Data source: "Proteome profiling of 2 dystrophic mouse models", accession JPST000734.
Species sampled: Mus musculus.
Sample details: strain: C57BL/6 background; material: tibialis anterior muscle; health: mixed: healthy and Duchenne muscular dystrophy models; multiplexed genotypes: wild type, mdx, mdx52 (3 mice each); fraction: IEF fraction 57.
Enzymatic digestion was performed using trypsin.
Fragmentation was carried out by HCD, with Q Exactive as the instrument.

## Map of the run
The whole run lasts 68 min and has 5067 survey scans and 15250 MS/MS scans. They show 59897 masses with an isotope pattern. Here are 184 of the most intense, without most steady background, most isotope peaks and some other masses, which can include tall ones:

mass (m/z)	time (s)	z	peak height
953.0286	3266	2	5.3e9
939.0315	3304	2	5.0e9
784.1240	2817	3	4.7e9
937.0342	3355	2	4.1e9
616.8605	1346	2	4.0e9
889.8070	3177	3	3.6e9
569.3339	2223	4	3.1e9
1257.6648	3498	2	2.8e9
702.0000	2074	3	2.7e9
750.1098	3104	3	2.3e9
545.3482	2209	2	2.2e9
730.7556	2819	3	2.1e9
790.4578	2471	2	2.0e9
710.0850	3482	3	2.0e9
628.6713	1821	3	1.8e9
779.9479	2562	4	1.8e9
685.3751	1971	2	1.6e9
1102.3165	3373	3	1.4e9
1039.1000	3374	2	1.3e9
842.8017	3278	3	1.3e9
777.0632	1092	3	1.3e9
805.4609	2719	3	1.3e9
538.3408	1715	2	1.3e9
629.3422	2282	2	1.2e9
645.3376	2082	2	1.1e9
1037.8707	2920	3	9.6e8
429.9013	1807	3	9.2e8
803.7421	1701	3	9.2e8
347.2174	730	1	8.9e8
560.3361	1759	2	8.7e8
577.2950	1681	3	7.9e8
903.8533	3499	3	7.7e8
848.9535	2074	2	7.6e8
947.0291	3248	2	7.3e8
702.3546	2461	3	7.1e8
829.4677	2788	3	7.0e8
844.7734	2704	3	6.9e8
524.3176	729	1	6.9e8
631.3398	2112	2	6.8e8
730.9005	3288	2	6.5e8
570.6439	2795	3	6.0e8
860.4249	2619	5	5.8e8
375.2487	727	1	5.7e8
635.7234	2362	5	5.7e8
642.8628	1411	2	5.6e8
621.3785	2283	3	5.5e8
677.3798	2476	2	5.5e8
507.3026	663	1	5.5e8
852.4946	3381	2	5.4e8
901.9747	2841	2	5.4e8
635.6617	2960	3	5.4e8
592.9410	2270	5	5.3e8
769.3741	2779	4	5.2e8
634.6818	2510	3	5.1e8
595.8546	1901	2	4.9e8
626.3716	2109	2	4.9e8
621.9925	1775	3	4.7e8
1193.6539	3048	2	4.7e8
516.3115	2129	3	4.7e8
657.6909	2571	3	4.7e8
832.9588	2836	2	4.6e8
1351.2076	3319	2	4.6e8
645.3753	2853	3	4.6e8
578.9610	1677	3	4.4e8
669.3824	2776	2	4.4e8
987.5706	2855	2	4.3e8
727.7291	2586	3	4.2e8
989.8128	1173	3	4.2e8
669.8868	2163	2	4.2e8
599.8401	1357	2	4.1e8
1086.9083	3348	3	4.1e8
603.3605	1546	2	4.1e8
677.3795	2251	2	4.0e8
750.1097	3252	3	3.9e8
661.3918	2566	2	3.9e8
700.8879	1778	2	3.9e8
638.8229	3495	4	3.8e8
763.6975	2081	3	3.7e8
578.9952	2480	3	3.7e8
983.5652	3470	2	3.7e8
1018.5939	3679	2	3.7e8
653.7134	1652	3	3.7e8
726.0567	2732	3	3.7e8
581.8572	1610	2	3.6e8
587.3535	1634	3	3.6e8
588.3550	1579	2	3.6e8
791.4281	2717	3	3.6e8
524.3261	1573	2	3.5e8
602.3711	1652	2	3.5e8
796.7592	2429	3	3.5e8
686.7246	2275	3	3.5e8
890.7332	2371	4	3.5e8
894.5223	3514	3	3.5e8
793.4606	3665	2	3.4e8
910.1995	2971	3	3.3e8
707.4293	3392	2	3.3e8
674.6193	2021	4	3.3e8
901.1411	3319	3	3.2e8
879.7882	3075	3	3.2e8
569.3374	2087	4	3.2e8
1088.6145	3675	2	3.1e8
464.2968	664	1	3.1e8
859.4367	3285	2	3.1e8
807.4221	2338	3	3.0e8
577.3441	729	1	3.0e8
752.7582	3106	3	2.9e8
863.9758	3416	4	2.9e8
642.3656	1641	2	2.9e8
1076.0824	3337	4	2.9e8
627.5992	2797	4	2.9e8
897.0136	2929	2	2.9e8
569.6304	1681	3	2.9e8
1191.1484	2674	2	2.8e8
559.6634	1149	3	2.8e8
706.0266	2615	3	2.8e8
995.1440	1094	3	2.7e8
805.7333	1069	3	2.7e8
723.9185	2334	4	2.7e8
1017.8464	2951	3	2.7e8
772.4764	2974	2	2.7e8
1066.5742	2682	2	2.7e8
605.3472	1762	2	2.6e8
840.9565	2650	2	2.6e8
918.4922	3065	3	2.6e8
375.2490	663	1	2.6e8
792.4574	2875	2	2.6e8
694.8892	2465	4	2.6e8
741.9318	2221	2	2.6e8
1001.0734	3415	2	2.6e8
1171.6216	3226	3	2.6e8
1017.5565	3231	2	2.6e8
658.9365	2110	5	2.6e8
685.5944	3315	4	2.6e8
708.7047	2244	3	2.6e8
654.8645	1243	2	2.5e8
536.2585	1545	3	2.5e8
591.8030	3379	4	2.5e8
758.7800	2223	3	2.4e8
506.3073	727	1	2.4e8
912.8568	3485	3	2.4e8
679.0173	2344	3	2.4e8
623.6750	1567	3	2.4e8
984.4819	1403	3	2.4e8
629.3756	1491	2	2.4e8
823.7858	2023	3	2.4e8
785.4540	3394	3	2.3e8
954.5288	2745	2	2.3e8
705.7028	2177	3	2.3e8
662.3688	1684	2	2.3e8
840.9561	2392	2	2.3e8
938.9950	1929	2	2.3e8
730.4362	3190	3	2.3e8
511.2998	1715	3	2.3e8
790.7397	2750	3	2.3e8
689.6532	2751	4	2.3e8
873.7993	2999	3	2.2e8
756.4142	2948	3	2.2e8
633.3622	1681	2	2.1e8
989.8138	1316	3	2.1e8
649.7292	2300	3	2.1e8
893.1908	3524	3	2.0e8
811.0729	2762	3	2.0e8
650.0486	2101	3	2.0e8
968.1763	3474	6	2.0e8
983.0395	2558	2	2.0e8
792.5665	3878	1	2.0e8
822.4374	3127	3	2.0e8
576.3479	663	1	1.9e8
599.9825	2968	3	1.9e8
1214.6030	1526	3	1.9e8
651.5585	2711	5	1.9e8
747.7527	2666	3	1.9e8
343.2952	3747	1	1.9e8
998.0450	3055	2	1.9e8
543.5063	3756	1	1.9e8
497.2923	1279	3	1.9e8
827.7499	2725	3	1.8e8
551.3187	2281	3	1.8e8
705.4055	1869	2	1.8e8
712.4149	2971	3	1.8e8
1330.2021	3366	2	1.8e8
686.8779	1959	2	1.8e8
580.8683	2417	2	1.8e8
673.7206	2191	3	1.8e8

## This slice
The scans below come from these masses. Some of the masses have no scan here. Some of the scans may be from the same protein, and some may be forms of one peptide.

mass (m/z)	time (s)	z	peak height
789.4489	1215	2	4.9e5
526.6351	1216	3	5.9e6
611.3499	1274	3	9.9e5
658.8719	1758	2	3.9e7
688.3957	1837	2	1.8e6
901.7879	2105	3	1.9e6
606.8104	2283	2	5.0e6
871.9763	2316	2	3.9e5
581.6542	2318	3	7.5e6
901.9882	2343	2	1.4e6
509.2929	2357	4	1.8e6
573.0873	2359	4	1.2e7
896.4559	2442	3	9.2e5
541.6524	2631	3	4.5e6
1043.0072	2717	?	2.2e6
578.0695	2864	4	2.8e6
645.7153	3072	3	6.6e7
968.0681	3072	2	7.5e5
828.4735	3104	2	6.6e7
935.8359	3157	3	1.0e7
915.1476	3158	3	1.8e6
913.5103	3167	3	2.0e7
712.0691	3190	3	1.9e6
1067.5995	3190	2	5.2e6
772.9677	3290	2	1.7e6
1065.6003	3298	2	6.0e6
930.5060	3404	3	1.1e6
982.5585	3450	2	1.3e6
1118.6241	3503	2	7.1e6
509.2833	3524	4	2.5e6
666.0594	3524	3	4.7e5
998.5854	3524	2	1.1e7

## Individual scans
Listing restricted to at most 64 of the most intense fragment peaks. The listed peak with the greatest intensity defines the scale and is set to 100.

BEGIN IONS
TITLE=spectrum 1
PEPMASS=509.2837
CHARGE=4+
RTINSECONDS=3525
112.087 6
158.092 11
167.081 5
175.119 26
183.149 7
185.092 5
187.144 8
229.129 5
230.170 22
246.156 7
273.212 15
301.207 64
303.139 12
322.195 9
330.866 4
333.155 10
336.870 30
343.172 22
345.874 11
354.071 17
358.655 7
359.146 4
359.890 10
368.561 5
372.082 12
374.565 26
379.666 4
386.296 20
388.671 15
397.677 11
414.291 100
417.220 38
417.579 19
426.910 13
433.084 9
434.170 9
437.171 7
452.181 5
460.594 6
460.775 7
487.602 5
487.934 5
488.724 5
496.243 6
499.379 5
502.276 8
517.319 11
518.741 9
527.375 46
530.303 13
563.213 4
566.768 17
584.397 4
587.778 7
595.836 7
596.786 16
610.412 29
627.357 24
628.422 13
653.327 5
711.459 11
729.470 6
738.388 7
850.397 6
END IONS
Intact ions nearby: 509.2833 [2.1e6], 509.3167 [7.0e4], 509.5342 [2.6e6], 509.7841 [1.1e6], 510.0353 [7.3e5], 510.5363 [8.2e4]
Sequence: [+229.1629]-AILTTIGVLEEPLGNAR with a calcium ion in place of two protons (+37.947 Da) (unlocalised), probability 90%
From: Serine/threonine-protein phosphatase 6 regulatory subunit 2 (Ppp6r2, Q8R3Q2)
Marked peaks: 175.119 = y1, 246.156 = y2, 417.220 = y4, 530.303 = y5, 627.357 = y6, 397.677 = y7^2, 518.741 = y9^2, 596.786 = y11^2, 653.327 = y12^2, 301.207 = b1, 414.291 = b2, 527.375 = b3, 628.422 = b4, 729.470 = b5, 158.092 = y1-17, 229.129 = y2-17, 343.172 = y3-17, 388.671 = y7-18^2, 587.778 = y11-18^2, 610.412 = b4-18, 711.459 = b5-18, 273.212 = a1, 386.296 = a2, 499.379 = a3, 112.087 = R-17 immonium, 230.170 = cleaved tag

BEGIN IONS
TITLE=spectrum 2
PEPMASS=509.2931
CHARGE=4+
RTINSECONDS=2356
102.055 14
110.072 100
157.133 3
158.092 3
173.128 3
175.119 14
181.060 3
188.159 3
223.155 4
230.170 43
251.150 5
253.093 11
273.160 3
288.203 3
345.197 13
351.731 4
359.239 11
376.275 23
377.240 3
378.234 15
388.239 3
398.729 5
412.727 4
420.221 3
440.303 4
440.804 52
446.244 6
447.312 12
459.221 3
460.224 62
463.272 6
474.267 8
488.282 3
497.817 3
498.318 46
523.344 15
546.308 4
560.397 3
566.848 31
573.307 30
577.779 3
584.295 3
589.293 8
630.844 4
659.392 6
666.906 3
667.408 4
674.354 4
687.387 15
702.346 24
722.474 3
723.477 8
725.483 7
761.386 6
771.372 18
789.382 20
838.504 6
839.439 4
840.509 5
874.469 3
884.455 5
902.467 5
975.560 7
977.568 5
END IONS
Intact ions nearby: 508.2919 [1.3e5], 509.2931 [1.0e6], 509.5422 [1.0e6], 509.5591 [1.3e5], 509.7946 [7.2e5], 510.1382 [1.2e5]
Sequence: [+229.1629]-DDIESLHDK[+229.1629]FK[+229.1629], probability 99%
From: Cytoplasmic dynein 1 heavy chain 1 (Dync1h1, Q9JHU4)
Marked peaks: 376.275 = y1, 523.344 = y2, 440.804 = y3^2, 498.318 = y4^2, 566.848 = y5^2, 378.234 = y5^3, 666.906 = y7^2, 345.197 = b1, 460.224 = b2, 573.307 = b3, 702.346 = b4, 789.382 = b5, 902.467 = b6, 577.779 = b8^2, 771.372 = b5-18, 884.455 = b6-18, 674.354 = a4, 761.386 = a5, 874.469 = a6, 223.155 = int(LH-28), 251.150 = int(LH), 253.093 = int(HD), 102.055 = E immonium, 110.072 = H immonium, 230.170 = cleaved tag, 667.408 = y7^2 M+1

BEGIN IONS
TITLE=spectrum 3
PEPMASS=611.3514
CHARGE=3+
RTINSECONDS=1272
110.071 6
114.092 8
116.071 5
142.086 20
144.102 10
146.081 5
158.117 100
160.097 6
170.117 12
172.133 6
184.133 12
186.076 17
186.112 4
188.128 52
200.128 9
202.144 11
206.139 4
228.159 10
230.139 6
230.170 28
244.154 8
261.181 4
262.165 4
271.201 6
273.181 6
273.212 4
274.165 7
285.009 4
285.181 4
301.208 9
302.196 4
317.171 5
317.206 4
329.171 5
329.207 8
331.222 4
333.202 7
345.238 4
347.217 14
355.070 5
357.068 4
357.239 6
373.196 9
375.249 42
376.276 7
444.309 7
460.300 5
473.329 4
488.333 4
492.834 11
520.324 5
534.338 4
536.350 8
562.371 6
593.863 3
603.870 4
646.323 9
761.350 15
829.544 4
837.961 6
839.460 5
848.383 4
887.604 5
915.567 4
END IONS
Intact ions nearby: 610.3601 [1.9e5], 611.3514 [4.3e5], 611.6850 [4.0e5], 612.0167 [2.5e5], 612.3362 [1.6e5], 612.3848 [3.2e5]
Sequence: [+229.1629]-ATEDDSPPGK[+229.1629]K[+229.1629], probability 90%
From: Poly [ADP-ribose] polymerase 2 (Parp2, O88554)
Marked peaks: 376.276 = y1, 887.604 = y4, 444.309 = y4^2, 492.834 = y5^2, 536.350 = y6^2, 593.863 = y7^2, 301.208 = b1, 646.323 = b4, 761.350 = b5, 848.383 = b6, 273.212 = a1, 230.170 = cleaved tag

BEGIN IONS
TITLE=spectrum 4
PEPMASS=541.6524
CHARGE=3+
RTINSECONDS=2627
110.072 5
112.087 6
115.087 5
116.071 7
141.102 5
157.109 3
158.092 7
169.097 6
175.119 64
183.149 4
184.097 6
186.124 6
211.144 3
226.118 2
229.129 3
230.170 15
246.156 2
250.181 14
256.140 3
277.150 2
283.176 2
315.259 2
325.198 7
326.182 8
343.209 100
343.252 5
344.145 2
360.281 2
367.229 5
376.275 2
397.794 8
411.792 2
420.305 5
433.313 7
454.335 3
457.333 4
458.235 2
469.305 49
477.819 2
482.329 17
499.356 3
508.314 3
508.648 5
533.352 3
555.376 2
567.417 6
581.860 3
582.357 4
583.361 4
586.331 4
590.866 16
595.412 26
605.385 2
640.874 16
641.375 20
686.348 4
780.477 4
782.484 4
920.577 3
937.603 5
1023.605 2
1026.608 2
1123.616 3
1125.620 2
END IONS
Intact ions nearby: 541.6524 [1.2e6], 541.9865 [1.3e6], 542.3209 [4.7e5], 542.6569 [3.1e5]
Sequence: [+229.1629]-LRLPLDK[+100.0160]DPAR, probability 90%
From: Plectin (Plec, Q9QXS1)
Marked peaks: 175.119 = y1, 246.156 = y2, 343.209 = y3, 458.235 = y4, 686.348 = y5, 343.252 = b1, 499.356 = b2, 250.181 = b2^2, 411.792 = b5^2, 937.603 = b6, 469.305 = b6^2, 583.361 = b7^2, 640.874 = b8^2, 157.109 = y1-18, 158.092 = y1-17, 229.129 = y2-17, 325.198 = y3-18, 326.182 = y3-17, 482.329 = b2-17, 595.412 = b3-17, 920.577 = b6-17, 315.259 = a1, 141.102 = int(PA-28), 169.097 = int(PA), 183.149 = int(LP-28), 211.144 = int(LP), 344.145 = int(DK[+100.0160]), 112.087 = R-17 immonium, 230.170 = cleaved tag, 641.375 = b8^2 M+1

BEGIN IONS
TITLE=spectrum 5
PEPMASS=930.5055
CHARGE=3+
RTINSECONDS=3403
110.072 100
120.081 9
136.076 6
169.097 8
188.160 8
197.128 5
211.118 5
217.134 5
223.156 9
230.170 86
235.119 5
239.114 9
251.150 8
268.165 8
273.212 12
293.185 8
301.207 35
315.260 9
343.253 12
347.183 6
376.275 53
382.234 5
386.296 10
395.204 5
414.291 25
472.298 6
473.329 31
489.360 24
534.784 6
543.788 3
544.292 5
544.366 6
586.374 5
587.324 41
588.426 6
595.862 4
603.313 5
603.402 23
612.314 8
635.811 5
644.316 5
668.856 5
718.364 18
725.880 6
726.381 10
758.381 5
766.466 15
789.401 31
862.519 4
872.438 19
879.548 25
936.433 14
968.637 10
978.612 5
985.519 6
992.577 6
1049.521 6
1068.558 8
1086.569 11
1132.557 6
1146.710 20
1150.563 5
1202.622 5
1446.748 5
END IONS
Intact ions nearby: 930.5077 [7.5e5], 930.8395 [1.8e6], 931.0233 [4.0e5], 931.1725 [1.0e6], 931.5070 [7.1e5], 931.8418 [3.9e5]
Sequence: [+229.1629]-IEDMAM[+15.9949]LTHLNEPAVLYNLK[+229.1629], probability 99%
From: Myosin-3 (Myh3, P13541)
Marked peaks: 376.275 = y1, 489.360 = y2, 603.402 = y3, 766.466 = y4, 879.548 = y5, 978.612 = y6, 1146.710 = y8, 343.253 = b1, 472.298 = b2, 587.324 = b3, 718.364 = b4, 789.401 = b5, 936.433 = b6, 1049.521 = b7, 1150.563 = b8, 644.316 = b9^2, 586.374 = y3-17, 862.519 = y5-17, 872.438 = b6-64, 985.519 = b7-64, 1086.569 = b8-64, 1132.557 = b8-18, 315.260 = a1, 169.097 = int(PA), 211.118 = int(TH-28), 223.156 = int(HL-28), 239.114 = int(TH), 251.150 = int(HL), 268.165 = int(PAV), 110.072 = H immonium, 136.076 = Y immonium, 230.170 = cleaved tag

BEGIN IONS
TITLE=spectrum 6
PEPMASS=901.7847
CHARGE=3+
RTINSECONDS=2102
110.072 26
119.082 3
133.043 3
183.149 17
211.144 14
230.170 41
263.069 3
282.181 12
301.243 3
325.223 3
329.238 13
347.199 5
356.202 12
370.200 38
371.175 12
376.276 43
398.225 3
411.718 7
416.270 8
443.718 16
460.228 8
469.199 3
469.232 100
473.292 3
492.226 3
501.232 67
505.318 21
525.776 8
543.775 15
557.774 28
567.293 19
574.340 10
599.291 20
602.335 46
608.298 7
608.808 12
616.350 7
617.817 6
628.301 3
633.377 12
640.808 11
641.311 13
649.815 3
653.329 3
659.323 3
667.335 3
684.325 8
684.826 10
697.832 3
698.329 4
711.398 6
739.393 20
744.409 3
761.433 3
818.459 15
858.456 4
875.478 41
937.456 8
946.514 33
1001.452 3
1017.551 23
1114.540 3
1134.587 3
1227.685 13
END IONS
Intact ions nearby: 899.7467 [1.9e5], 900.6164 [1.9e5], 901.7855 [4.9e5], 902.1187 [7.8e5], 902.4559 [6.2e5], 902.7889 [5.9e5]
Sequence: [+229.1629]-VSGEHM[+15.9949]DLTTC[+57.0215]PLAAGGQQEK[+229.1629], probability 99%
From: Cystatin E/M (Cst6, Q9D1B1)
Marked peaks: 376.276 = y1, 505.318 = y2, 633.377 = y3, 761.433 = y4, 818.459 = y5, 875.478 = y6, 946.514 = y7, 1017.551 = y8, 1227.685 = y10, 329.238 = b1, 416.270 = b2, 473.292 = b3, 602.335 = b4, 739.393 = b5, 370.200 = b5^2, 443.718 = b6^2, 1001.452 = b7, 501.232 = b7^2, 1114.540 = b8, 557.774 = b8^2, 608.298 = b9^2, 616.350 = y3-17, 744.409 = y4-17, 858.456 = y6-17, 937.456 = b7-64, 492.226 = b7-18^2, 599.291 = b9-18^2, 649.815 = b10-18^2, 301.243 = a1, 574.340 = a4, 711.398 = a5, 183.149 = int(PL-28), 211.144 = int(PL), 263.069 = int(M[+15.9949]D), 282.181 = int(PLA), 371.175 = int(C[+57.0215]PL), 110.072 = H immonium, 133.043 = C(cam) immonium, 230.170 = cleaved tag

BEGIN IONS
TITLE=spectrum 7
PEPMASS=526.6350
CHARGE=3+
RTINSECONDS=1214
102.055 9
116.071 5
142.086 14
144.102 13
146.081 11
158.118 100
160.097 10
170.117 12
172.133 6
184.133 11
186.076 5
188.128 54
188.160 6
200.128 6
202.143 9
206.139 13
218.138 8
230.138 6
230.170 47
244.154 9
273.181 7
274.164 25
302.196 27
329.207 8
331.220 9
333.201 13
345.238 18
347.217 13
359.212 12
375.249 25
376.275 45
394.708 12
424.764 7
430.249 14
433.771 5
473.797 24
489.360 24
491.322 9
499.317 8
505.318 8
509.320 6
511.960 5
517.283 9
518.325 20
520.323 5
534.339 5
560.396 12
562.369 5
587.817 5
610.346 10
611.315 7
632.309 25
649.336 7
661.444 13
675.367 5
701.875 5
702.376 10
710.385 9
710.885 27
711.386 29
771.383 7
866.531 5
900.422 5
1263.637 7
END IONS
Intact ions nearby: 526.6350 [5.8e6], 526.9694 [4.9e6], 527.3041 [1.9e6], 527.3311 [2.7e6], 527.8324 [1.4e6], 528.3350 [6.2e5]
Sequence: [+229.1629]-EASDRETAIK[+229.1629], probability 99%
From: DEP domain-containing mTOR-interacting protein (Deptor, Q570Y9)
Marked peaks: 376.275 = y1, 489.360 = y2, 560.396 = y3, 661.444 = y4, 473.797 = y6^2, 610.346 = y9^2, 359.212 = b1, 430.249 = b2, 517.283 = b3, 632.309 = b4, 394.708 = b5^2, 771.383 = b5-17, 900.422 = b6-17, 102.055 = E immonium, 230.170 = cleaved tag

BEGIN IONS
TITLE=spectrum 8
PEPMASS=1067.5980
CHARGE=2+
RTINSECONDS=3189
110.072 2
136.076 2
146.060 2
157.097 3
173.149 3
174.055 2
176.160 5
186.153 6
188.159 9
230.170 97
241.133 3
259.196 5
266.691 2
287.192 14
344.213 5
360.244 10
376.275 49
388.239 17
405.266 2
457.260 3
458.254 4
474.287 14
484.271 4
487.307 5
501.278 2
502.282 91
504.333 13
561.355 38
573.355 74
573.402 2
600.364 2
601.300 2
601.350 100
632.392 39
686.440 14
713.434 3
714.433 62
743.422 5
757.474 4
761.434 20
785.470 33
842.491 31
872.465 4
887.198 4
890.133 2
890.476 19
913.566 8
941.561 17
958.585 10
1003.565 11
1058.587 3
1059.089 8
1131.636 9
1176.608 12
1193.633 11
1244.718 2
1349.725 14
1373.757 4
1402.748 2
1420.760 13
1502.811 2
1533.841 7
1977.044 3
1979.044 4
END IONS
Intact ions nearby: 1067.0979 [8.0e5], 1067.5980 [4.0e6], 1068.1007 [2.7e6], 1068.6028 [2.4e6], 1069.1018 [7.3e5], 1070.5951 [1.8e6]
Sequence: [+229.1629]-GTNVIAGVW[+3.9949]LEEAGQK[+229.1629], probability 90%
From: Plectin (Plec, Q9QXS1)
Marked peaks: 376.275 = y1, 504.333 = y2, 561.355 = y3, 632.392 = y4, 761.434 = y5, 890.476 = y6, 1003.565 = y7, 1193.633 = y8, 1349.725 = y10, 1420.760 = y11, 1533.841 = y12, 287.192 = b1, 388.239 = b2, 502.282 = b3, 601.350 = b4, 714.433 = b5, 785.470 = b6, 842.491 = b7, 941.561 = b8, 1131.636 = b9, 1244.718 = b10, 1373.757 = b11, 1502.811 = b12, 487.307 = y2-17, 743.422 = y5-18, 872.465 = y6-18, 1176.608 = y8-17, 1402.748 = y11-18, 484.271 = b3-18, 259.196 = a1, 360.244 = a2, 474.287 = a3, 573.355 = a4, 686.440 = a5, 757.474 = a6, 913.566 = a8, 1058.587 = parent-18^2, 1059.089 = parent-17^2, 157.097 = int(GV), 230.170 = cleaved tag

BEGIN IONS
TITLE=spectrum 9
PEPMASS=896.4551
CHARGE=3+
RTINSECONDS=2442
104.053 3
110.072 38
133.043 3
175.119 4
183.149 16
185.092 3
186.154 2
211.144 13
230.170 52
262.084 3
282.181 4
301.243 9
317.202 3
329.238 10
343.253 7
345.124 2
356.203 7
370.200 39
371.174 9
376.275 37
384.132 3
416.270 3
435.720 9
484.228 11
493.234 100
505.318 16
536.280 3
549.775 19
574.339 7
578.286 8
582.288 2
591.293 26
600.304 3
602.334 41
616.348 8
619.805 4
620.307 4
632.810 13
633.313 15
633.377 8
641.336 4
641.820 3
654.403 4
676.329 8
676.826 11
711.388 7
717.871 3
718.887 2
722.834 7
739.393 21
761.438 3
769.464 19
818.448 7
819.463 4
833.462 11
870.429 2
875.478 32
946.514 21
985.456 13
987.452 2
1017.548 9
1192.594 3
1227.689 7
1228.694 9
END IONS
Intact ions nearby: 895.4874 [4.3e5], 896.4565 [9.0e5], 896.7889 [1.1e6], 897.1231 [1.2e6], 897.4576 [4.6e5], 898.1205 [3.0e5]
Compared with scan 6, this peptide measures about 15.99 Da lighter. Recurring here: scan 6's y2, y3, y4, y5, y6, y7, y8 and y10. Moved by the same mass, divided by the ion's charge: scan 6's b6^2 to 435.720, b7 to 985.456, b7^2 to 493.234, b8^2 to 549.775, b9^2 to 600.304.
Sequence: [+229.1629]-VSGEHMDLTTC[+57.0215]PLAAGGQQEK[+229.1629], probability 99%
From: Cystatin E/M (Cst6, Q9D1B1)
Marked peaks: 376.275 = y1, 505.318 = y2, 633.377 = y3, 761.438 = y4, 818.448 = y5, 875.478 = y6, 946.514 = y7, 1017.548 = y8, 1227.689 = y10, 329.238 = b1, 416.270 = b2, 602.334 = b4, 739.393 = b5, 370.200 = b5^2, 870.429 = b6, 435.720 = b6^2, 985.456 = b7, 493.234 = b7^2, 549.775 = b8^2, 600.304 = b9^2, 616.348 = y3-17, 484.228 = b7-18^2, 591.293 = b9-18^2, 641.820 = b10-18^2, 301.243 = a1, 574.339 = a4, 183.149 = int(PL-28), 211.144 = int(PL), 262.084 = int(TC[+57.0215]), 282.181 = int(PLA), 371.174 = int(C[+57.0215]PL), 384.132 = int(HMD), 104.053 = M immonium, 110.072 = H immonium, 133.043 = C(cam) immonium, 230.170 = cleaved tag, 1228.694 = y10 M+1

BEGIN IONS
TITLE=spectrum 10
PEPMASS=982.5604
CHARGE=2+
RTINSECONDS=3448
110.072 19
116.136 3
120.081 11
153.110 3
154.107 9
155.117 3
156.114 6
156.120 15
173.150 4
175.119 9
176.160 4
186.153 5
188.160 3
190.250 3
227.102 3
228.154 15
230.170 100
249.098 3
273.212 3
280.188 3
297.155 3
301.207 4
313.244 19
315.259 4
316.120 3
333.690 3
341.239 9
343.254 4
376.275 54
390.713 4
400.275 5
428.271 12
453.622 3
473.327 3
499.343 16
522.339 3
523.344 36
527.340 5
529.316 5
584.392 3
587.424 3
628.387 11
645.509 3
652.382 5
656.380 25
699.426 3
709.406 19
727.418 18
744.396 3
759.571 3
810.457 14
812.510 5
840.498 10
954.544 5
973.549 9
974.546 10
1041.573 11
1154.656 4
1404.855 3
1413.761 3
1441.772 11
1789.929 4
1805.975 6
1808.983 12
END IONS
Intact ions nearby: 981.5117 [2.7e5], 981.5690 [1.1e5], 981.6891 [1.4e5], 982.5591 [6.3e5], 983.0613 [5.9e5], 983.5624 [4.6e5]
Sequence: none found

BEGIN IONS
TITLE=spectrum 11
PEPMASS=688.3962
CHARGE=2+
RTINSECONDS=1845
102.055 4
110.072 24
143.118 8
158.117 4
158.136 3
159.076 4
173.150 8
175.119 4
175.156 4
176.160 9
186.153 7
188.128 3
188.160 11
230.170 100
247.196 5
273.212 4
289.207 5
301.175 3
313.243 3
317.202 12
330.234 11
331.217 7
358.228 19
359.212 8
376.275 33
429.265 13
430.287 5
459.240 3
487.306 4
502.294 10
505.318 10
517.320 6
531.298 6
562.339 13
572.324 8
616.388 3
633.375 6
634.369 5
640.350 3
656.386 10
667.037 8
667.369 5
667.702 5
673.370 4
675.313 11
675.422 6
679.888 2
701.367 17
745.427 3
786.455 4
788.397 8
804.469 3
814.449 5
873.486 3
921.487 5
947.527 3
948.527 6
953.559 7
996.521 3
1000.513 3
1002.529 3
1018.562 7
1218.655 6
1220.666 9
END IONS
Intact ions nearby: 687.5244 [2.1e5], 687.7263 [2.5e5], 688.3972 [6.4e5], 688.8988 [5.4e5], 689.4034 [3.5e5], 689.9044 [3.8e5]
Sequence: [+229.1629]-QAE[+14.0157]EIGEK[+229.1629], probability 90%
From: Plectin (Plec, Q9QXS1)
Marked peaks: 376.275 = y1, 505.318 = y2, 562.339 = y3, 675.422 = y4, 804.469 = y5, 947.527 = y6, 1018.562 = y7, 358.228 = b1, 429.265 = b2, 572.324 = b3, 701.367 = b4, 814.449 = b5, 1000.513 = b7, 487.306 = y2-18, 786.455 = y5-18, 330.234 = a1, 673.370 = a4, 679.888 = parent-17^2, 102.055 = E immonium, 230.170 = cleaved tag

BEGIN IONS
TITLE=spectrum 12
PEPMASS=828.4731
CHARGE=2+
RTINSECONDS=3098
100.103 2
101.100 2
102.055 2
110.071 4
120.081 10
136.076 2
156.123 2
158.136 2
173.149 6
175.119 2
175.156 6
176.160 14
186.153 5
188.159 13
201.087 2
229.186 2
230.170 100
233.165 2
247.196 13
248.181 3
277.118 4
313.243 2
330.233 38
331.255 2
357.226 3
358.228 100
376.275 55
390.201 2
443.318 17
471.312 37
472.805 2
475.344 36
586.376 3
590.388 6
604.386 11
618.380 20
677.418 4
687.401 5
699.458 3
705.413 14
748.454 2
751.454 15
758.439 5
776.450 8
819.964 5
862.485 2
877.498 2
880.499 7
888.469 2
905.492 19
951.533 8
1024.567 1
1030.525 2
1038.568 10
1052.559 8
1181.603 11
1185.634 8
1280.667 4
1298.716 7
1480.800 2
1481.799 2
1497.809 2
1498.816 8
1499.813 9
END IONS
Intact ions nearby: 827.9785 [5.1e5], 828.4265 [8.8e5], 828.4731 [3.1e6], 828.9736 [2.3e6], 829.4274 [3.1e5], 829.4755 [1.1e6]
Sequence: [+229.1629]-QIFSAEFEVK[+229.1629], probability 99%
From: Complement C3 (C3, P01027)
Marked peaks: 376.275 = y1, 475.344 = y2, 604.386 = y3, 751.454 = y4, 880.499 = y5, 951.533 = y6, 1038.568 = y7, 1185.634 = y8, 1298.716 = y9, 358.228 = b1, 471.312 = b2, 618.380 = b3, 705.413 = b4, 776.450 = b5, 905.492 = b6, 1052.559 = b7, 1181.603 = b8, 1280.667 = b9, 586.376 = y3-18, 862.485 = y5-18, 687.401 = b4-18, 758.439 = b5-18, 888.469 = b6-17, 330.233 = a1, 443.318 = a2, 590.388 = a3, 677.418 = a4, 748.454 = a5, 877.498 = a6, 1024.567 = a7, 819.964 = parent-17^2, 201.087 = int(AE), 277.118 = int(EF), 102.055 = E immonium, 120.081 = F immonium, 230.170 = cleaved tag

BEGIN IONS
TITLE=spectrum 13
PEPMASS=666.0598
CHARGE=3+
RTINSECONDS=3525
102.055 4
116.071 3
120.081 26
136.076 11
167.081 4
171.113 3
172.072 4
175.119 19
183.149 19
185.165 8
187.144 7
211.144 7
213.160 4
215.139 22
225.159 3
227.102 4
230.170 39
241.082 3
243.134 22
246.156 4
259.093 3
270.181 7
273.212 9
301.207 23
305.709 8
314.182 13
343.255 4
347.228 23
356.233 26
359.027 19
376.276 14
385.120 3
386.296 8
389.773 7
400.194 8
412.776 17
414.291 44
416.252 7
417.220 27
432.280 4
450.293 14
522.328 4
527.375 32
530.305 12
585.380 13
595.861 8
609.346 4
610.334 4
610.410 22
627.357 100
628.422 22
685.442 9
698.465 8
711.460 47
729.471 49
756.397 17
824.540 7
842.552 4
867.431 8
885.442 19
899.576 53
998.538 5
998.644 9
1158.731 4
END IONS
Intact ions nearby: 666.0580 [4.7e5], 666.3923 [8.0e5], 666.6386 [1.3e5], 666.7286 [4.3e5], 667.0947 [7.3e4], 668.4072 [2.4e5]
Compared with scan 1, the neutral mass is about 37.95 Da lighter. Recurring here: that scan's b3, b4, b5, y1, y2, y4, y5 and y6.
Sequence: [+229.1629]-AILTTIGVLEEPLGNAR, probability 99%
From: Serine/threonine-protein phosphatase 6 regulatory subunit 2 (Ppp6r2, Q8R3Q2)
Marked peaks: 175.119 = y1, 246.156 = y2, 417.220 = y4, 530.305 = y5, 627.357 = y6, 314.182 = y6^2, 756.397 = y7, 885.442 = y8, 301.207 = b1, 414.291 = b2, 527.375 = b3, 628.422 = b4, 729.471 = b5, 842.552 = b6, 899.576 = b7, 998.644 = b8, 400.194 = y4-17, 610.334 = y6-17, 867.431 = y8-18, 610.410 = b4-18, 711.460 = b5-18, 824.540 = b6-18, 273.212 = a1, 386.296 = a2, 171.113 = int(IG), 172.072 = int(GN), 183.149 = int(PL-28), 185.165 = int(VL-28), 187.144 = int(LT-28), 211.144 = int(PL), 213.160 = int(VL), 215.139 = int(LT), 227.102 = int(EP), 241.082 = int(EE-18), 243.134 = int(LE), 259.093 = int(EE), 270.181 = int(IGV), 102.055 = E immonium, 230.170 = cleaved tag

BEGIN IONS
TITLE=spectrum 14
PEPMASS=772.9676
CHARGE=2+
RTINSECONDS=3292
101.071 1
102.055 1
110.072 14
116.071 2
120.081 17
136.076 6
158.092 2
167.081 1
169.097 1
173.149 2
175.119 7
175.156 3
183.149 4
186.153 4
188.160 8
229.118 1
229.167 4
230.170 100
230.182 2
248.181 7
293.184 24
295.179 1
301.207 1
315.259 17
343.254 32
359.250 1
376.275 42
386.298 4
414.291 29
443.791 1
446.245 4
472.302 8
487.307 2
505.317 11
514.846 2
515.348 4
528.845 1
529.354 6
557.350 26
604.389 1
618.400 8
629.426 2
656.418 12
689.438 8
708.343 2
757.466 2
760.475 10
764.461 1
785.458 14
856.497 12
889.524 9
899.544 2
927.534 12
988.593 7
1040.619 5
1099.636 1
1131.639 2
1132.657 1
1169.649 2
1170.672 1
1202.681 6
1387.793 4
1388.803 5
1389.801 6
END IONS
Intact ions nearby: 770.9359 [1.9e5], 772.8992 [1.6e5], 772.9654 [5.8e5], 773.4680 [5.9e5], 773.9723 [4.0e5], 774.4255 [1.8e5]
Sequence: [+229.1629]-LAE[+14.0157]VEAALEK[+229.1629], probability 90%
From: Plectin (Plec, Q9QXS1)
Marked peaks: 376.275 = y1, 505.317 = y2, 618.400 = y3, 689.438 = y4, 760.475 = y5, 889.524 = y6, 988.593 = y7, 1131.639 = y8, 1202.681 = y9, 343.254 = b1, 414.291 = b2, 557.350 = b3, 656.418 = b4, 785.458 = b5, 856.497 = b6, 927.534 = b7, 1040.619 = b8, 359.250 = y1-17, 487.307 = y2-18, 315.259 = a1, 386.298 = a2, 529.354 = a3, 757.466 = a5, 899.544 = a7, 764.461 = parent-17^2, 229.118 = int(VE), 102.055 = E immonium, 230.170 = cleaved tag

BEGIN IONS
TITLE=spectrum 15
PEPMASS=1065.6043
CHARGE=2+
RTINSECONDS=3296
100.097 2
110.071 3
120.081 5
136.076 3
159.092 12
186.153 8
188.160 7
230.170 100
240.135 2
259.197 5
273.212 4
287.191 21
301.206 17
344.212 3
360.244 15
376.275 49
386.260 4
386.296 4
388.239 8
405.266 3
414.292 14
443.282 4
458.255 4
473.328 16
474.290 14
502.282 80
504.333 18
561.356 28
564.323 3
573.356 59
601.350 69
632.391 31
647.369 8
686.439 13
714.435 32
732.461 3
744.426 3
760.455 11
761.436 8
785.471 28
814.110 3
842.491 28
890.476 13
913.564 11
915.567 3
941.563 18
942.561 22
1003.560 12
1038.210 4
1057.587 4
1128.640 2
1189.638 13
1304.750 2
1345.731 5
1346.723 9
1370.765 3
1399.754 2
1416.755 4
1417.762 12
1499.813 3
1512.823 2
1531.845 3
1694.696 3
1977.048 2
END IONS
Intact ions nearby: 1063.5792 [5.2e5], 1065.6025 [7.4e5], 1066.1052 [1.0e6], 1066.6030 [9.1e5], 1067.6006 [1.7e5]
Relative to scan 8, the neutral mass is about 3.99 Da lighter. The peaks in common include scan 8's b8, y1, y2, y3, y4, y5, y6 and y7. Shifted by that mass: scan 8's y8 to 1189.638, y10 to 1345.731, y11 to 1416.755.
Sequence: [+229.1629]-GTNVIAGVWLEEAGQK[+229.1629], probability 99%
From: Plectin (Plec, Q9QXS1)
Marked peaks: 376.275 = y1, 504.333 = y2, 561.356 = y3, 632.391 = y4, 761.436 = y5, 890.476 = y6, 1003.560 = y7, 1189.638 = y8, 1345.731 = y10, 1416.755 = y11, 287.191 = b1, 388.239 = b2, 502.282 = b3, 601.350 = b4, 714.435 = b5, 785.471 = b6, 842.491 = b7, 941.563 = b8, 1512.823 = y12-17, 259.197 = a1, 360.244 = a2, 474.290 = a3, 573.356 = a4, 686.439 = a5, 913.564 = a8, 159.092 = W immonium, 230.170 = cleaved tag

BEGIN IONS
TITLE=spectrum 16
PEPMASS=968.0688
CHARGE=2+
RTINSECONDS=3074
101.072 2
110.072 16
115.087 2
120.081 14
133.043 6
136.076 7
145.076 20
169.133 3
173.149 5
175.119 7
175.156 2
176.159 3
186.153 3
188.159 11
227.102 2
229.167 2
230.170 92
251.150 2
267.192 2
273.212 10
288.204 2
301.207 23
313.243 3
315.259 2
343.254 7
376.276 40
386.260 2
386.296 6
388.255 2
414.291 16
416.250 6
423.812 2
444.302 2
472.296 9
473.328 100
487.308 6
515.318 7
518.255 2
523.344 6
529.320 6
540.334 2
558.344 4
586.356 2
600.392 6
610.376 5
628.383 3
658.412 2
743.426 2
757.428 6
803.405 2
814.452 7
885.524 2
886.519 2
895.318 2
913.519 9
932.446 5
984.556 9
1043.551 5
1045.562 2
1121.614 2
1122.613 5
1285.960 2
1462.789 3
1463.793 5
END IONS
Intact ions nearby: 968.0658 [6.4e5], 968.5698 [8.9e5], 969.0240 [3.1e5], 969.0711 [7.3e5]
Sequence: [+229.1629]-LEGVEGVAHIIDPK[+229.1629], probability 99%
From: Cytoplasmic dynein 1 heavy chain 1 (Dync1h1, Q9JHU4)
Marked peaks: 376.276 = y1, 473.328 = y2, 343.254 = b1, 472.296 = b2, 529.320 = b3, 628.383 = b4, 757.428 = b5, 814.452 = b6, 913.519 = b7, 984.556 = b8, 1121.614 = b9, 610.376 = b4-18, 315.259 = a1, 444.302 = a2, 600.392 = a4, 885.524 = a7, 251.150 = int(HI), 110.072 = H immonium, 230.170 = cleaved tag, 886.519 = a7 M+1

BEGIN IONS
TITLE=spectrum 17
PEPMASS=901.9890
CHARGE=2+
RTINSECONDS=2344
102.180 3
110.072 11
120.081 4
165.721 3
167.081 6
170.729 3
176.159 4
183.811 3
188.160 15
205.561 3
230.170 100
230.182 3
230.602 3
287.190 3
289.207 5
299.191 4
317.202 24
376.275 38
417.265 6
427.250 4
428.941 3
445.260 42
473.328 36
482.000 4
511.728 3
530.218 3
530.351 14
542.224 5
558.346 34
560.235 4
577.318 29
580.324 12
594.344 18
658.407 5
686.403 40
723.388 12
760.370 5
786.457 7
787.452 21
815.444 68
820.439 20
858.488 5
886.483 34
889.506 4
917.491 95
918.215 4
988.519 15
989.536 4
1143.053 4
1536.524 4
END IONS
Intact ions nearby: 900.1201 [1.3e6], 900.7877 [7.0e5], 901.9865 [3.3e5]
Sequence: [+229.1629]-SQLQEAPPEW[+31.9898]K[+229.1629], probability 90%
From: Fibrinogen alpha chain (Fga, E9PV24)
Marked peaks: 376.275 = y1, 594.344 = y2, 723.388 = y3, 820.439 = y4, 917.491 = y5, 988.519 = y6, 317.202 = b1, 445.260 = b2, 558.346 = b3, 686.403 = b4, 815.444 = b5, 886.483 = b6, 577.318 = y2-17, 427.250 = b2-18, 289.207 = a1, 417.265 = a2, 530.351 = a3, 658.407 = a4, 787.452 = a5, 858.488 = a6, 542.224 = int(PPEW[+31.9898]), 230.170 = cleaved tag

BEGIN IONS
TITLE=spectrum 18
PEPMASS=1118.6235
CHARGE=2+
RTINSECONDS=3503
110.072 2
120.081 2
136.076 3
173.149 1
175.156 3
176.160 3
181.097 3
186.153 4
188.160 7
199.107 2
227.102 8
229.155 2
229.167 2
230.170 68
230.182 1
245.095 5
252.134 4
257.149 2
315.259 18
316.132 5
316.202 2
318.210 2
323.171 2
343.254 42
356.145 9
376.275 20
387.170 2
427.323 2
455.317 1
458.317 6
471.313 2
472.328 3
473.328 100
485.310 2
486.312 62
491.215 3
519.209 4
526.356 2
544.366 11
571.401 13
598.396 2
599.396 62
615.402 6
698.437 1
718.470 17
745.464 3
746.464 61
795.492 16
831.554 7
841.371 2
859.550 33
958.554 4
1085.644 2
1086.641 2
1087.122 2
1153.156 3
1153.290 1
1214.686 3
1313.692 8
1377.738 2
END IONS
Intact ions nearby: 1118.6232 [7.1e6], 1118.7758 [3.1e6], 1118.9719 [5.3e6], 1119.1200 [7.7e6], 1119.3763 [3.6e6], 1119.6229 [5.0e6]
Sequence: [+229.1629]-LE[+14.0157]LFLPEEYPM[+15.9949]AAPK[+229.1629], probability 80%; else [+229.1629]-LE[+14.0157]LFLPEEYP[+15.9949]MAAPK[+229.1629], probability 10%
From: Ubiquitin-conjugating enzyme E2 N (Ube2n, P61089)
Marked peaks (best match): 376.275 = y1, 473.328 = y2, 544.366 = y3, 615.402 = y4, 343.254 = b1, 486.312 = b2, 599.396 = b3, 746.464 = b4, 859.550 = b5, 1085.644 = b7, 1214.686 = b8, 1377.738 = b9, 455.317 = y2-18, 526.356 = y3-18, 698.437 = y5-64, 795.492 = y6-64, 958.554 = y7-64, 1313.692 = y10-64, 315.259 = a1, 458.317 = a2, 571.401 = a3, 718.470 = a4, 831.554 = a5, 199.107 = int(PE-28), 227.102 = int(PE), 229.155 = int(E[+14.0157]L-28), 245.095 = int(PM[+15.9949]), 257.149 = int(E[+14.0157]L), 316.132 = int(PM[+15.9949]A), 356.145 = int(PEE), 387.170 = int(PM[+15.9949]AA), 519.209 = int(PEEY), 120.081 = F immonium, 136.076 = Y immonium, 230.170 = cleaved tag, 1086.641 = b7 M+1

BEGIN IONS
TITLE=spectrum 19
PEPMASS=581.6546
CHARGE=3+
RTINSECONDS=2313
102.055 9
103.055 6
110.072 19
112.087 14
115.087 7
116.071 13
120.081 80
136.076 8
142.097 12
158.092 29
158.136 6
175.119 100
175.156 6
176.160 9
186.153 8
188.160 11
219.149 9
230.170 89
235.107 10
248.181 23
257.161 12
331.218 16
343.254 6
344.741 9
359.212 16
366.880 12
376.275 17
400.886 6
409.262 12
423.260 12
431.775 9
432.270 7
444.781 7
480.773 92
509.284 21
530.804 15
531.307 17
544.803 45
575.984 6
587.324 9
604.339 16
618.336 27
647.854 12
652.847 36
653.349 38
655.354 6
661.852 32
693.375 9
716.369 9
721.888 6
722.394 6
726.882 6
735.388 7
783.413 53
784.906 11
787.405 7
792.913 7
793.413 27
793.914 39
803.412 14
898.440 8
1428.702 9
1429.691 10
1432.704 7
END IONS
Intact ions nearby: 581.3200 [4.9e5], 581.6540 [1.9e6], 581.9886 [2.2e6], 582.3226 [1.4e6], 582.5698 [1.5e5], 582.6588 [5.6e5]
Sequence: [+229.1629]-EK[+229.1629]EDGAFSFVR, probability 99%
From: Sorting nexin-17 (Snx17, Q8BVL3)
Marked peaks: 175.119 = y1, 655.354 = y5, 783.413 = y7, 898.440 = y8, 359.212 = b1, 423.260 = b3^2, 480.773 = b4^2, 509.284 = b5^2, 544.803 = b6^2, 618.336 = b7^2, 661.852 = b8^2, 735.388 = b9^2, 158.092 = y1-17, 257.161 = y2-17, 652.847 = b8-18^2, 331.218 = a1, 235.107 = int(FS), 102.055 = E immonium, 112.087 = R-17 immonium, 120.081 = F immonium, 230.170 = cleaved tag, 653.349 = b8-18^2 M+1

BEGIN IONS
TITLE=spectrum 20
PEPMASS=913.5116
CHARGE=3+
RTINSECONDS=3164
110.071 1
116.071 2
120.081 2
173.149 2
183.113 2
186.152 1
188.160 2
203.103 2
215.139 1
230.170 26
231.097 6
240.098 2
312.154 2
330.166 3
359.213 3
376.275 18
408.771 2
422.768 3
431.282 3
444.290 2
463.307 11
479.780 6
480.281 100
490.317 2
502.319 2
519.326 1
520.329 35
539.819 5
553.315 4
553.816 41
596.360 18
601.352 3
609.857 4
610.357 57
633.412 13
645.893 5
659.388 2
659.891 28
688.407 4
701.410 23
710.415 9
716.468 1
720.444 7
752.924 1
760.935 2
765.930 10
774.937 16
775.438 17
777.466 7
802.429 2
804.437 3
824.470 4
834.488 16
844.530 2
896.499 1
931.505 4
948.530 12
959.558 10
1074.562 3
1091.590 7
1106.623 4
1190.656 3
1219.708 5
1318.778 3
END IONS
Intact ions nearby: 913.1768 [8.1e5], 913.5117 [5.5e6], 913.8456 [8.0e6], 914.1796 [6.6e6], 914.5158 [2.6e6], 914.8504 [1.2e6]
Sequence: [+229.1629]-EK[+229.1629]GADFLVTEVE[+14.0157]NGGSLGSK[+229.1629], probability 90%
From: Pyruvate kinase PKM (Pkm, P52480)
Marked peaks: 376.275 = y1, 463.307 = y2, 520.329 = y3, 633.412 = y4, 720.444 = y5, 777.466 = y6, 834.488 = y7, 948.530 = y8, 1091.590 = y9, 1190.656 = y10, 359.213 = b1, 716.468 = b2, 844.530 = b4, 422.768 = b4^2, 959.558 = b5, 480.281 = b5^2, 1106.623 = b6, 553.816 = b6^2, 1219.708 = b7, 610.357 = b7^2, 1318.778 = b8, 659.891 = b8^2, 710.415 = b9^2, 774.937 = b10^2, 824.470 = b11^2, 502.319 = y3-18, 931.505 = y8-17, 1074.562 = y9-17, 601.352 = b7-18^2, 701.410 = b9-18^2, 765.930 = b10-18^2, 203.103 = int(TE-28), 231.097 = int(TE), 312.154 = int(VTE-18), 330.166 = int(VTE), 120.081 = F immonium, 230.170 = cleaved tag, 775.438 = b10^2 M+1

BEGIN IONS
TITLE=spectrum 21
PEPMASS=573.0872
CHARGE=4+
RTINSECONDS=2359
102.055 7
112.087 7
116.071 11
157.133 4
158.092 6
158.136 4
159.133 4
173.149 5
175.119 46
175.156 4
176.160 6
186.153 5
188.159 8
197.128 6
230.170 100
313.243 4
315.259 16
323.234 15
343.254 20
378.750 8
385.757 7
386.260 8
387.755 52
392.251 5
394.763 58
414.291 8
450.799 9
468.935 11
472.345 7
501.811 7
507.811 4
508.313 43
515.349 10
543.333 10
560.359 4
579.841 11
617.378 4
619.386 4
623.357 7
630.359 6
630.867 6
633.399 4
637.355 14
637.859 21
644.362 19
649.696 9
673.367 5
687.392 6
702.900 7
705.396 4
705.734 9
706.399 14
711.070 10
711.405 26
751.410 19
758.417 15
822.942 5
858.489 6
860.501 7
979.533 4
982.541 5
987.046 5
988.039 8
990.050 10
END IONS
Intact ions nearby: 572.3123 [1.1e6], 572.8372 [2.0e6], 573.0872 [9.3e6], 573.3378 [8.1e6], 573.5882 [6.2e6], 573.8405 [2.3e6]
Sequence: [+229.1629]-IAEK[+229.1629]DEEIEQ[+0.9840]LK[+229.1629]R, probability 99%
From: Myosin-3 (Myh3, P13541)
Marked peaks: 175.119 = y1, 323.234 = y3^2, 387.755 = y4^2, 637.859 = y8^2, 649.696 = y12^3, 343.254 = b1, 414.291 = b2, 543.333 = b3, 450.799 = b4^2, 508.313 = b5^2, 637.355 = b7^2, 758.417 = b9^2, 822.942 = b10^2, 158.092 = y1-17, 315.259 = a1, 673.367 = int(AEK[+229.1629]D), 102.055 = E immonium, 112.087 = R-17 immonium, 230.170 = cleaved tag

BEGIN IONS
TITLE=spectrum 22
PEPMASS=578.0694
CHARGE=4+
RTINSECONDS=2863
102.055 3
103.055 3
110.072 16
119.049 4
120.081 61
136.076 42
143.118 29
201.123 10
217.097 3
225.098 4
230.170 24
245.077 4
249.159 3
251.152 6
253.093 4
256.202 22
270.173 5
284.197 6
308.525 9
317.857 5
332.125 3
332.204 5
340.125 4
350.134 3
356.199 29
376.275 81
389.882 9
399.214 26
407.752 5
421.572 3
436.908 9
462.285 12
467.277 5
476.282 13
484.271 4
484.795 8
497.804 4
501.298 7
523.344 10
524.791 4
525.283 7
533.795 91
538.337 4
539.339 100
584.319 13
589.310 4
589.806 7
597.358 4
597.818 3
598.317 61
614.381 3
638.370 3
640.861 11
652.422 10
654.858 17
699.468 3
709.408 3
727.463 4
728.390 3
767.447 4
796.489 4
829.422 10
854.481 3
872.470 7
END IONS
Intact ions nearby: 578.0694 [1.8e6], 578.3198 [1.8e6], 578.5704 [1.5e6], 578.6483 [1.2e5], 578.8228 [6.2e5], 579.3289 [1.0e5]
Sequence: [+229.1629]-RDLISHDELFSDIYK[+229.1629], probability 99%
From: Translationally-controlled tumor protein (Tpt1, P63028)
Marked peaks: 376.275 = y1, 539.339 = y2, 270.173 = y2^2, 652.422 = y3, 767.447 = y4, 854.481 = y5, 501.298 = b2, 251.152 = b2^2, 614.381 = b3, 727.463 = b4, 407.752 = b5^2, 476.282 = b6^2, 317.857 = b6^3, 533.795 = b7^2, 356.199 = b7^3, 598.317 = b8^2, 399.214 = b8^3, 654.858 = b9^2, 436.908 = b9^3, 728.390 = b10^2, 829.422 = b12^2, 484.271 = b2-17, 597.358 = b3-17, 796.489 = b5-18, 467.277 = b6-18^2, 524.791 = b7-18^2, 525.283 = b7-17^2, 589.310 = b8-18^2, 589.806 = b8-17^2, 699.468 = a4, 201.123 = int(IS), 225.098 = int(SH), 245.077 = int(DE), 253.093 = int(HD), 332.125 = int(FSD-18), 340.125 = int(SHD), 350.134 = int(FSD), 102.055 = E immonium, 110.072 = H immonium, 120.081 = F immonium, 136.076 = Y immonium, 230.170 = cleaved tag

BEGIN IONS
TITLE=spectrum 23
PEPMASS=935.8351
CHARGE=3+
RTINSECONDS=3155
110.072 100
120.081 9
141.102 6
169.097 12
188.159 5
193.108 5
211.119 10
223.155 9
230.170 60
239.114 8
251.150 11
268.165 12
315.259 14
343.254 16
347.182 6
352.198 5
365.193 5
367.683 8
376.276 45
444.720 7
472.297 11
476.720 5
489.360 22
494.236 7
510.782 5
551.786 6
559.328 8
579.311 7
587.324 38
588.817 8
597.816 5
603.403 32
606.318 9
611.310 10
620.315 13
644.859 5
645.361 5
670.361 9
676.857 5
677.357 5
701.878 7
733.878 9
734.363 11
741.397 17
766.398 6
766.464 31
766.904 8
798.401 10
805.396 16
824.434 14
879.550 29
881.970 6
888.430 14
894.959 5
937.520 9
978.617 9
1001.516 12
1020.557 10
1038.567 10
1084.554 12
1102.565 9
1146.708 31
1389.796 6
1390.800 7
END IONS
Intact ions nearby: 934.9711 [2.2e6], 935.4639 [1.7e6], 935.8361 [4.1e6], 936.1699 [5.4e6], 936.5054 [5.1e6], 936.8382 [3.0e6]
Relative to scan 5, this peptide measures about 15.99 Da heavier. Shared peaks include scan 5's b3, y1, y2, y3, y4, y5, y6 and y8. Shifted by that mass: scan 5's b4 to 734.363, b5 to 805.396.
Sequence: [+229.1629]-IEDM[+15.9949]AM[+15.9949]LTHLNEPAVLYNLK[+229.1629], probability 99%
From: Myosin-3 (Myh3, P13541)
Marked peaks: 376.276 = y1, 489.360 = y2, 603.403 = y3, 766.464 = y4, 879.550 = y5, 978.617 = y6, 1146.708 = y8, 1389.796 = y10, 343.254 = b1, 472.297 = b2, 587.324 = b3, 734.363 = b4, 805.396 = b5, 670.361 = b4-64, 741.397 = b5-64, 888.430 = b6-64, 1001.516 = b7-64, 1102.565 = b8-64, 315.259 = a1, 559.328 = a3, 141.102 = int(PA-28), 169.097 = int(PA), 211.119 = int(TH-28), 223.155 = int(HL-28), 239.114 = int(TH), 251.150 = int(HL), 268.165 = int(PAV), 352.198 = int(LTH), 365.193 = int(HLN), 494.236 = int(HLNE), 110.072 = H immonium, 230.170 = cleaved tag, 1390.800 = y10 M+1

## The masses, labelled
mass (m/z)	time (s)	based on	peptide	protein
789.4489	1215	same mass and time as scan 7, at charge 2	[+229.1629]-EASDRETAIK[+229.1629]	Deptor
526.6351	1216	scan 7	[+229.1629]-EASDRETAIK[+229.1629]	Deptor
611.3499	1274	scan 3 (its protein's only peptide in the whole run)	[+229.1629]-ATEDDSPPGK[+229.1629]K[+229.1629]	Parp2 (rests on one peptide)
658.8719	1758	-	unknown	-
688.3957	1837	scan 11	[+229.1629]-QAE[+14.0157]EIGEK[+229.1629]	Plec
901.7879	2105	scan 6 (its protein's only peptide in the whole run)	[+229.1629]-VSGEHM[+15.9949]DLTTC[+57.0215]PLAAGGQQEK[+229.1629]	Cst6 (rests on one peptide)
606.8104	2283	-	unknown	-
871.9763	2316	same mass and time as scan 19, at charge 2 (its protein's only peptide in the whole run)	[+229.1629]-EK[+229.1629]EDGAFSFVR	Snx17 (rests on one peptide)
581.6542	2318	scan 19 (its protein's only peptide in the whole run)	[+229.1629]-EK[+229.1629]EDGAFSFVR	Snx17 (rests on one peptide)
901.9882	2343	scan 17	[+229.1629]-SQLQEAPPEW[+31.9898]K[+229.1629]	Fga
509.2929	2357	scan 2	[+229.1629]-DDIESLHDK[+229.1629]FK[+229.1629]	Dync1h1
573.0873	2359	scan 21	[+229.1629]-IAEK[+229.1629]DEEIEQ[+0.9840]LK[+229.1629]R	Myh3
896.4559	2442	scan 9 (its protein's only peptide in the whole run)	[+229.1629]-VSGEHMDLTTC[+57.0215]PLAAGGQQEK[+229.1629]	Cst6 (rests on one peptide)
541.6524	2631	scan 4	[+229.1629]-LRLPLDK[+100.0160]DPAR	Plec
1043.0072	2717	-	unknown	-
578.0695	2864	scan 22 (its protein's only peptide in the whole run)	[+229.1629]-RDLISHDELFSDIYK[+229.1629]	Tpt1 (rests on one peptide)
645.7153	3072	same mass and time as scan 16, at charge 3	[+229.1629]-LEGVEGVAHIIDPK[+229.1629]	Dync1h1
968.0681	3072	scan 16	[+229.1629]-LEGVEGVAHIIDPK[+229.1629]	Dync1h1
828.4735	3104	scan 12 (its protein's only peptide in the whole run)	[+229.1629]-QIFSAEFEVK[+229.1629]	C3 (rests on one peptide)
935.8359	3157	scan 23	[+229.1629]-IEDM[+15.9949]AM[+15.9949]LTHLNEPAVLYNLK[+229.1629]	Myh3
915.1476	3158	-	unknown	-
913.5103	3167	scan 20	[+229.1629]-EK[+229.1629]GADFLVTEVE[+14.0157]NGGSLGSK[+229.1629]	Pkm
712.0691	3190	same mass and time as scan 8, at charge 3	[+229.1629]-GTNVIAGVW[+3.9949]LEEAGQK[+229.1629]	Plec
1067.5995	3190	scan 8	[+229.1629]-GTNVIAGVW[+3.9949]LEEAGQK[+229.1629]	Plec
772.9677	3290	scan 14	[+229.1629]-LAE[+14.0157]VEAALEK[+229.1629]	Plec
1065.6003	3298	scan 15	[+229.1629]-GTNVIAGVWLEEAGQK[+229.1629]	Plec
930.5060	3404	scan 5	[+229.1629]-IEDMAM[+15.9949]LTHLNEPAVLYNLK[+229.1629]	Myh3
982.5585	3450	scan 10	unknown	-
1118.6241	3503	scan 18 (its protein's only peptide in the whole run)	[+229.1629]-LE[+14.0157]LFLPEEYPM[+15.9949]AAPK[+229.1629] (site uncertain)	Ube2n (rests on one peptide)
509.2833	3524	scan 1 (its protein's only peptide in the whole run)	[+229.1629]-AILTTIGVLEEPLGNAR with a calcium ion in place of two protons (+37.947 Da); the site is not settled	Ppp6r2 (rests on one peptide)
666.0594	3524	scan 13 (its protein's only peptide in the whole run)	[+229.1629]-AILTTIGVLEEPLGNAR	Ppp6r2 (rests on one peptide)
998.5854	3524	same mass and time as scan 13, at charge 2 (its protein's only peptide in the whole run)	[+229.1629]-AILTTIGVLEEPLGNAR	Ppp6r2 (rests on one peptide)

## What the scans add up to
- Scans 2 and 16: 2 peptides of Cytoplasmic dynein 1 heavy chain 1 (Dync1h1, Q9JHU4). These scans cover residues 612-622 and 2242-2255 of its 4644 residues.
- Scans 4, 8, 11, 14 and 15: 4 peptides of Plectin (Plec, Q9QXS1). These scans cover residues 1152-1162, 1507-1516, 2554-2561 and 3166-3181 of its 4691 residues.
- Scans 5, 21 and 23: 2 peptides of Myosin-3 (Myh3, P13541). These scans cover residues 88-107 and 1577-1589 of its 1940 residues.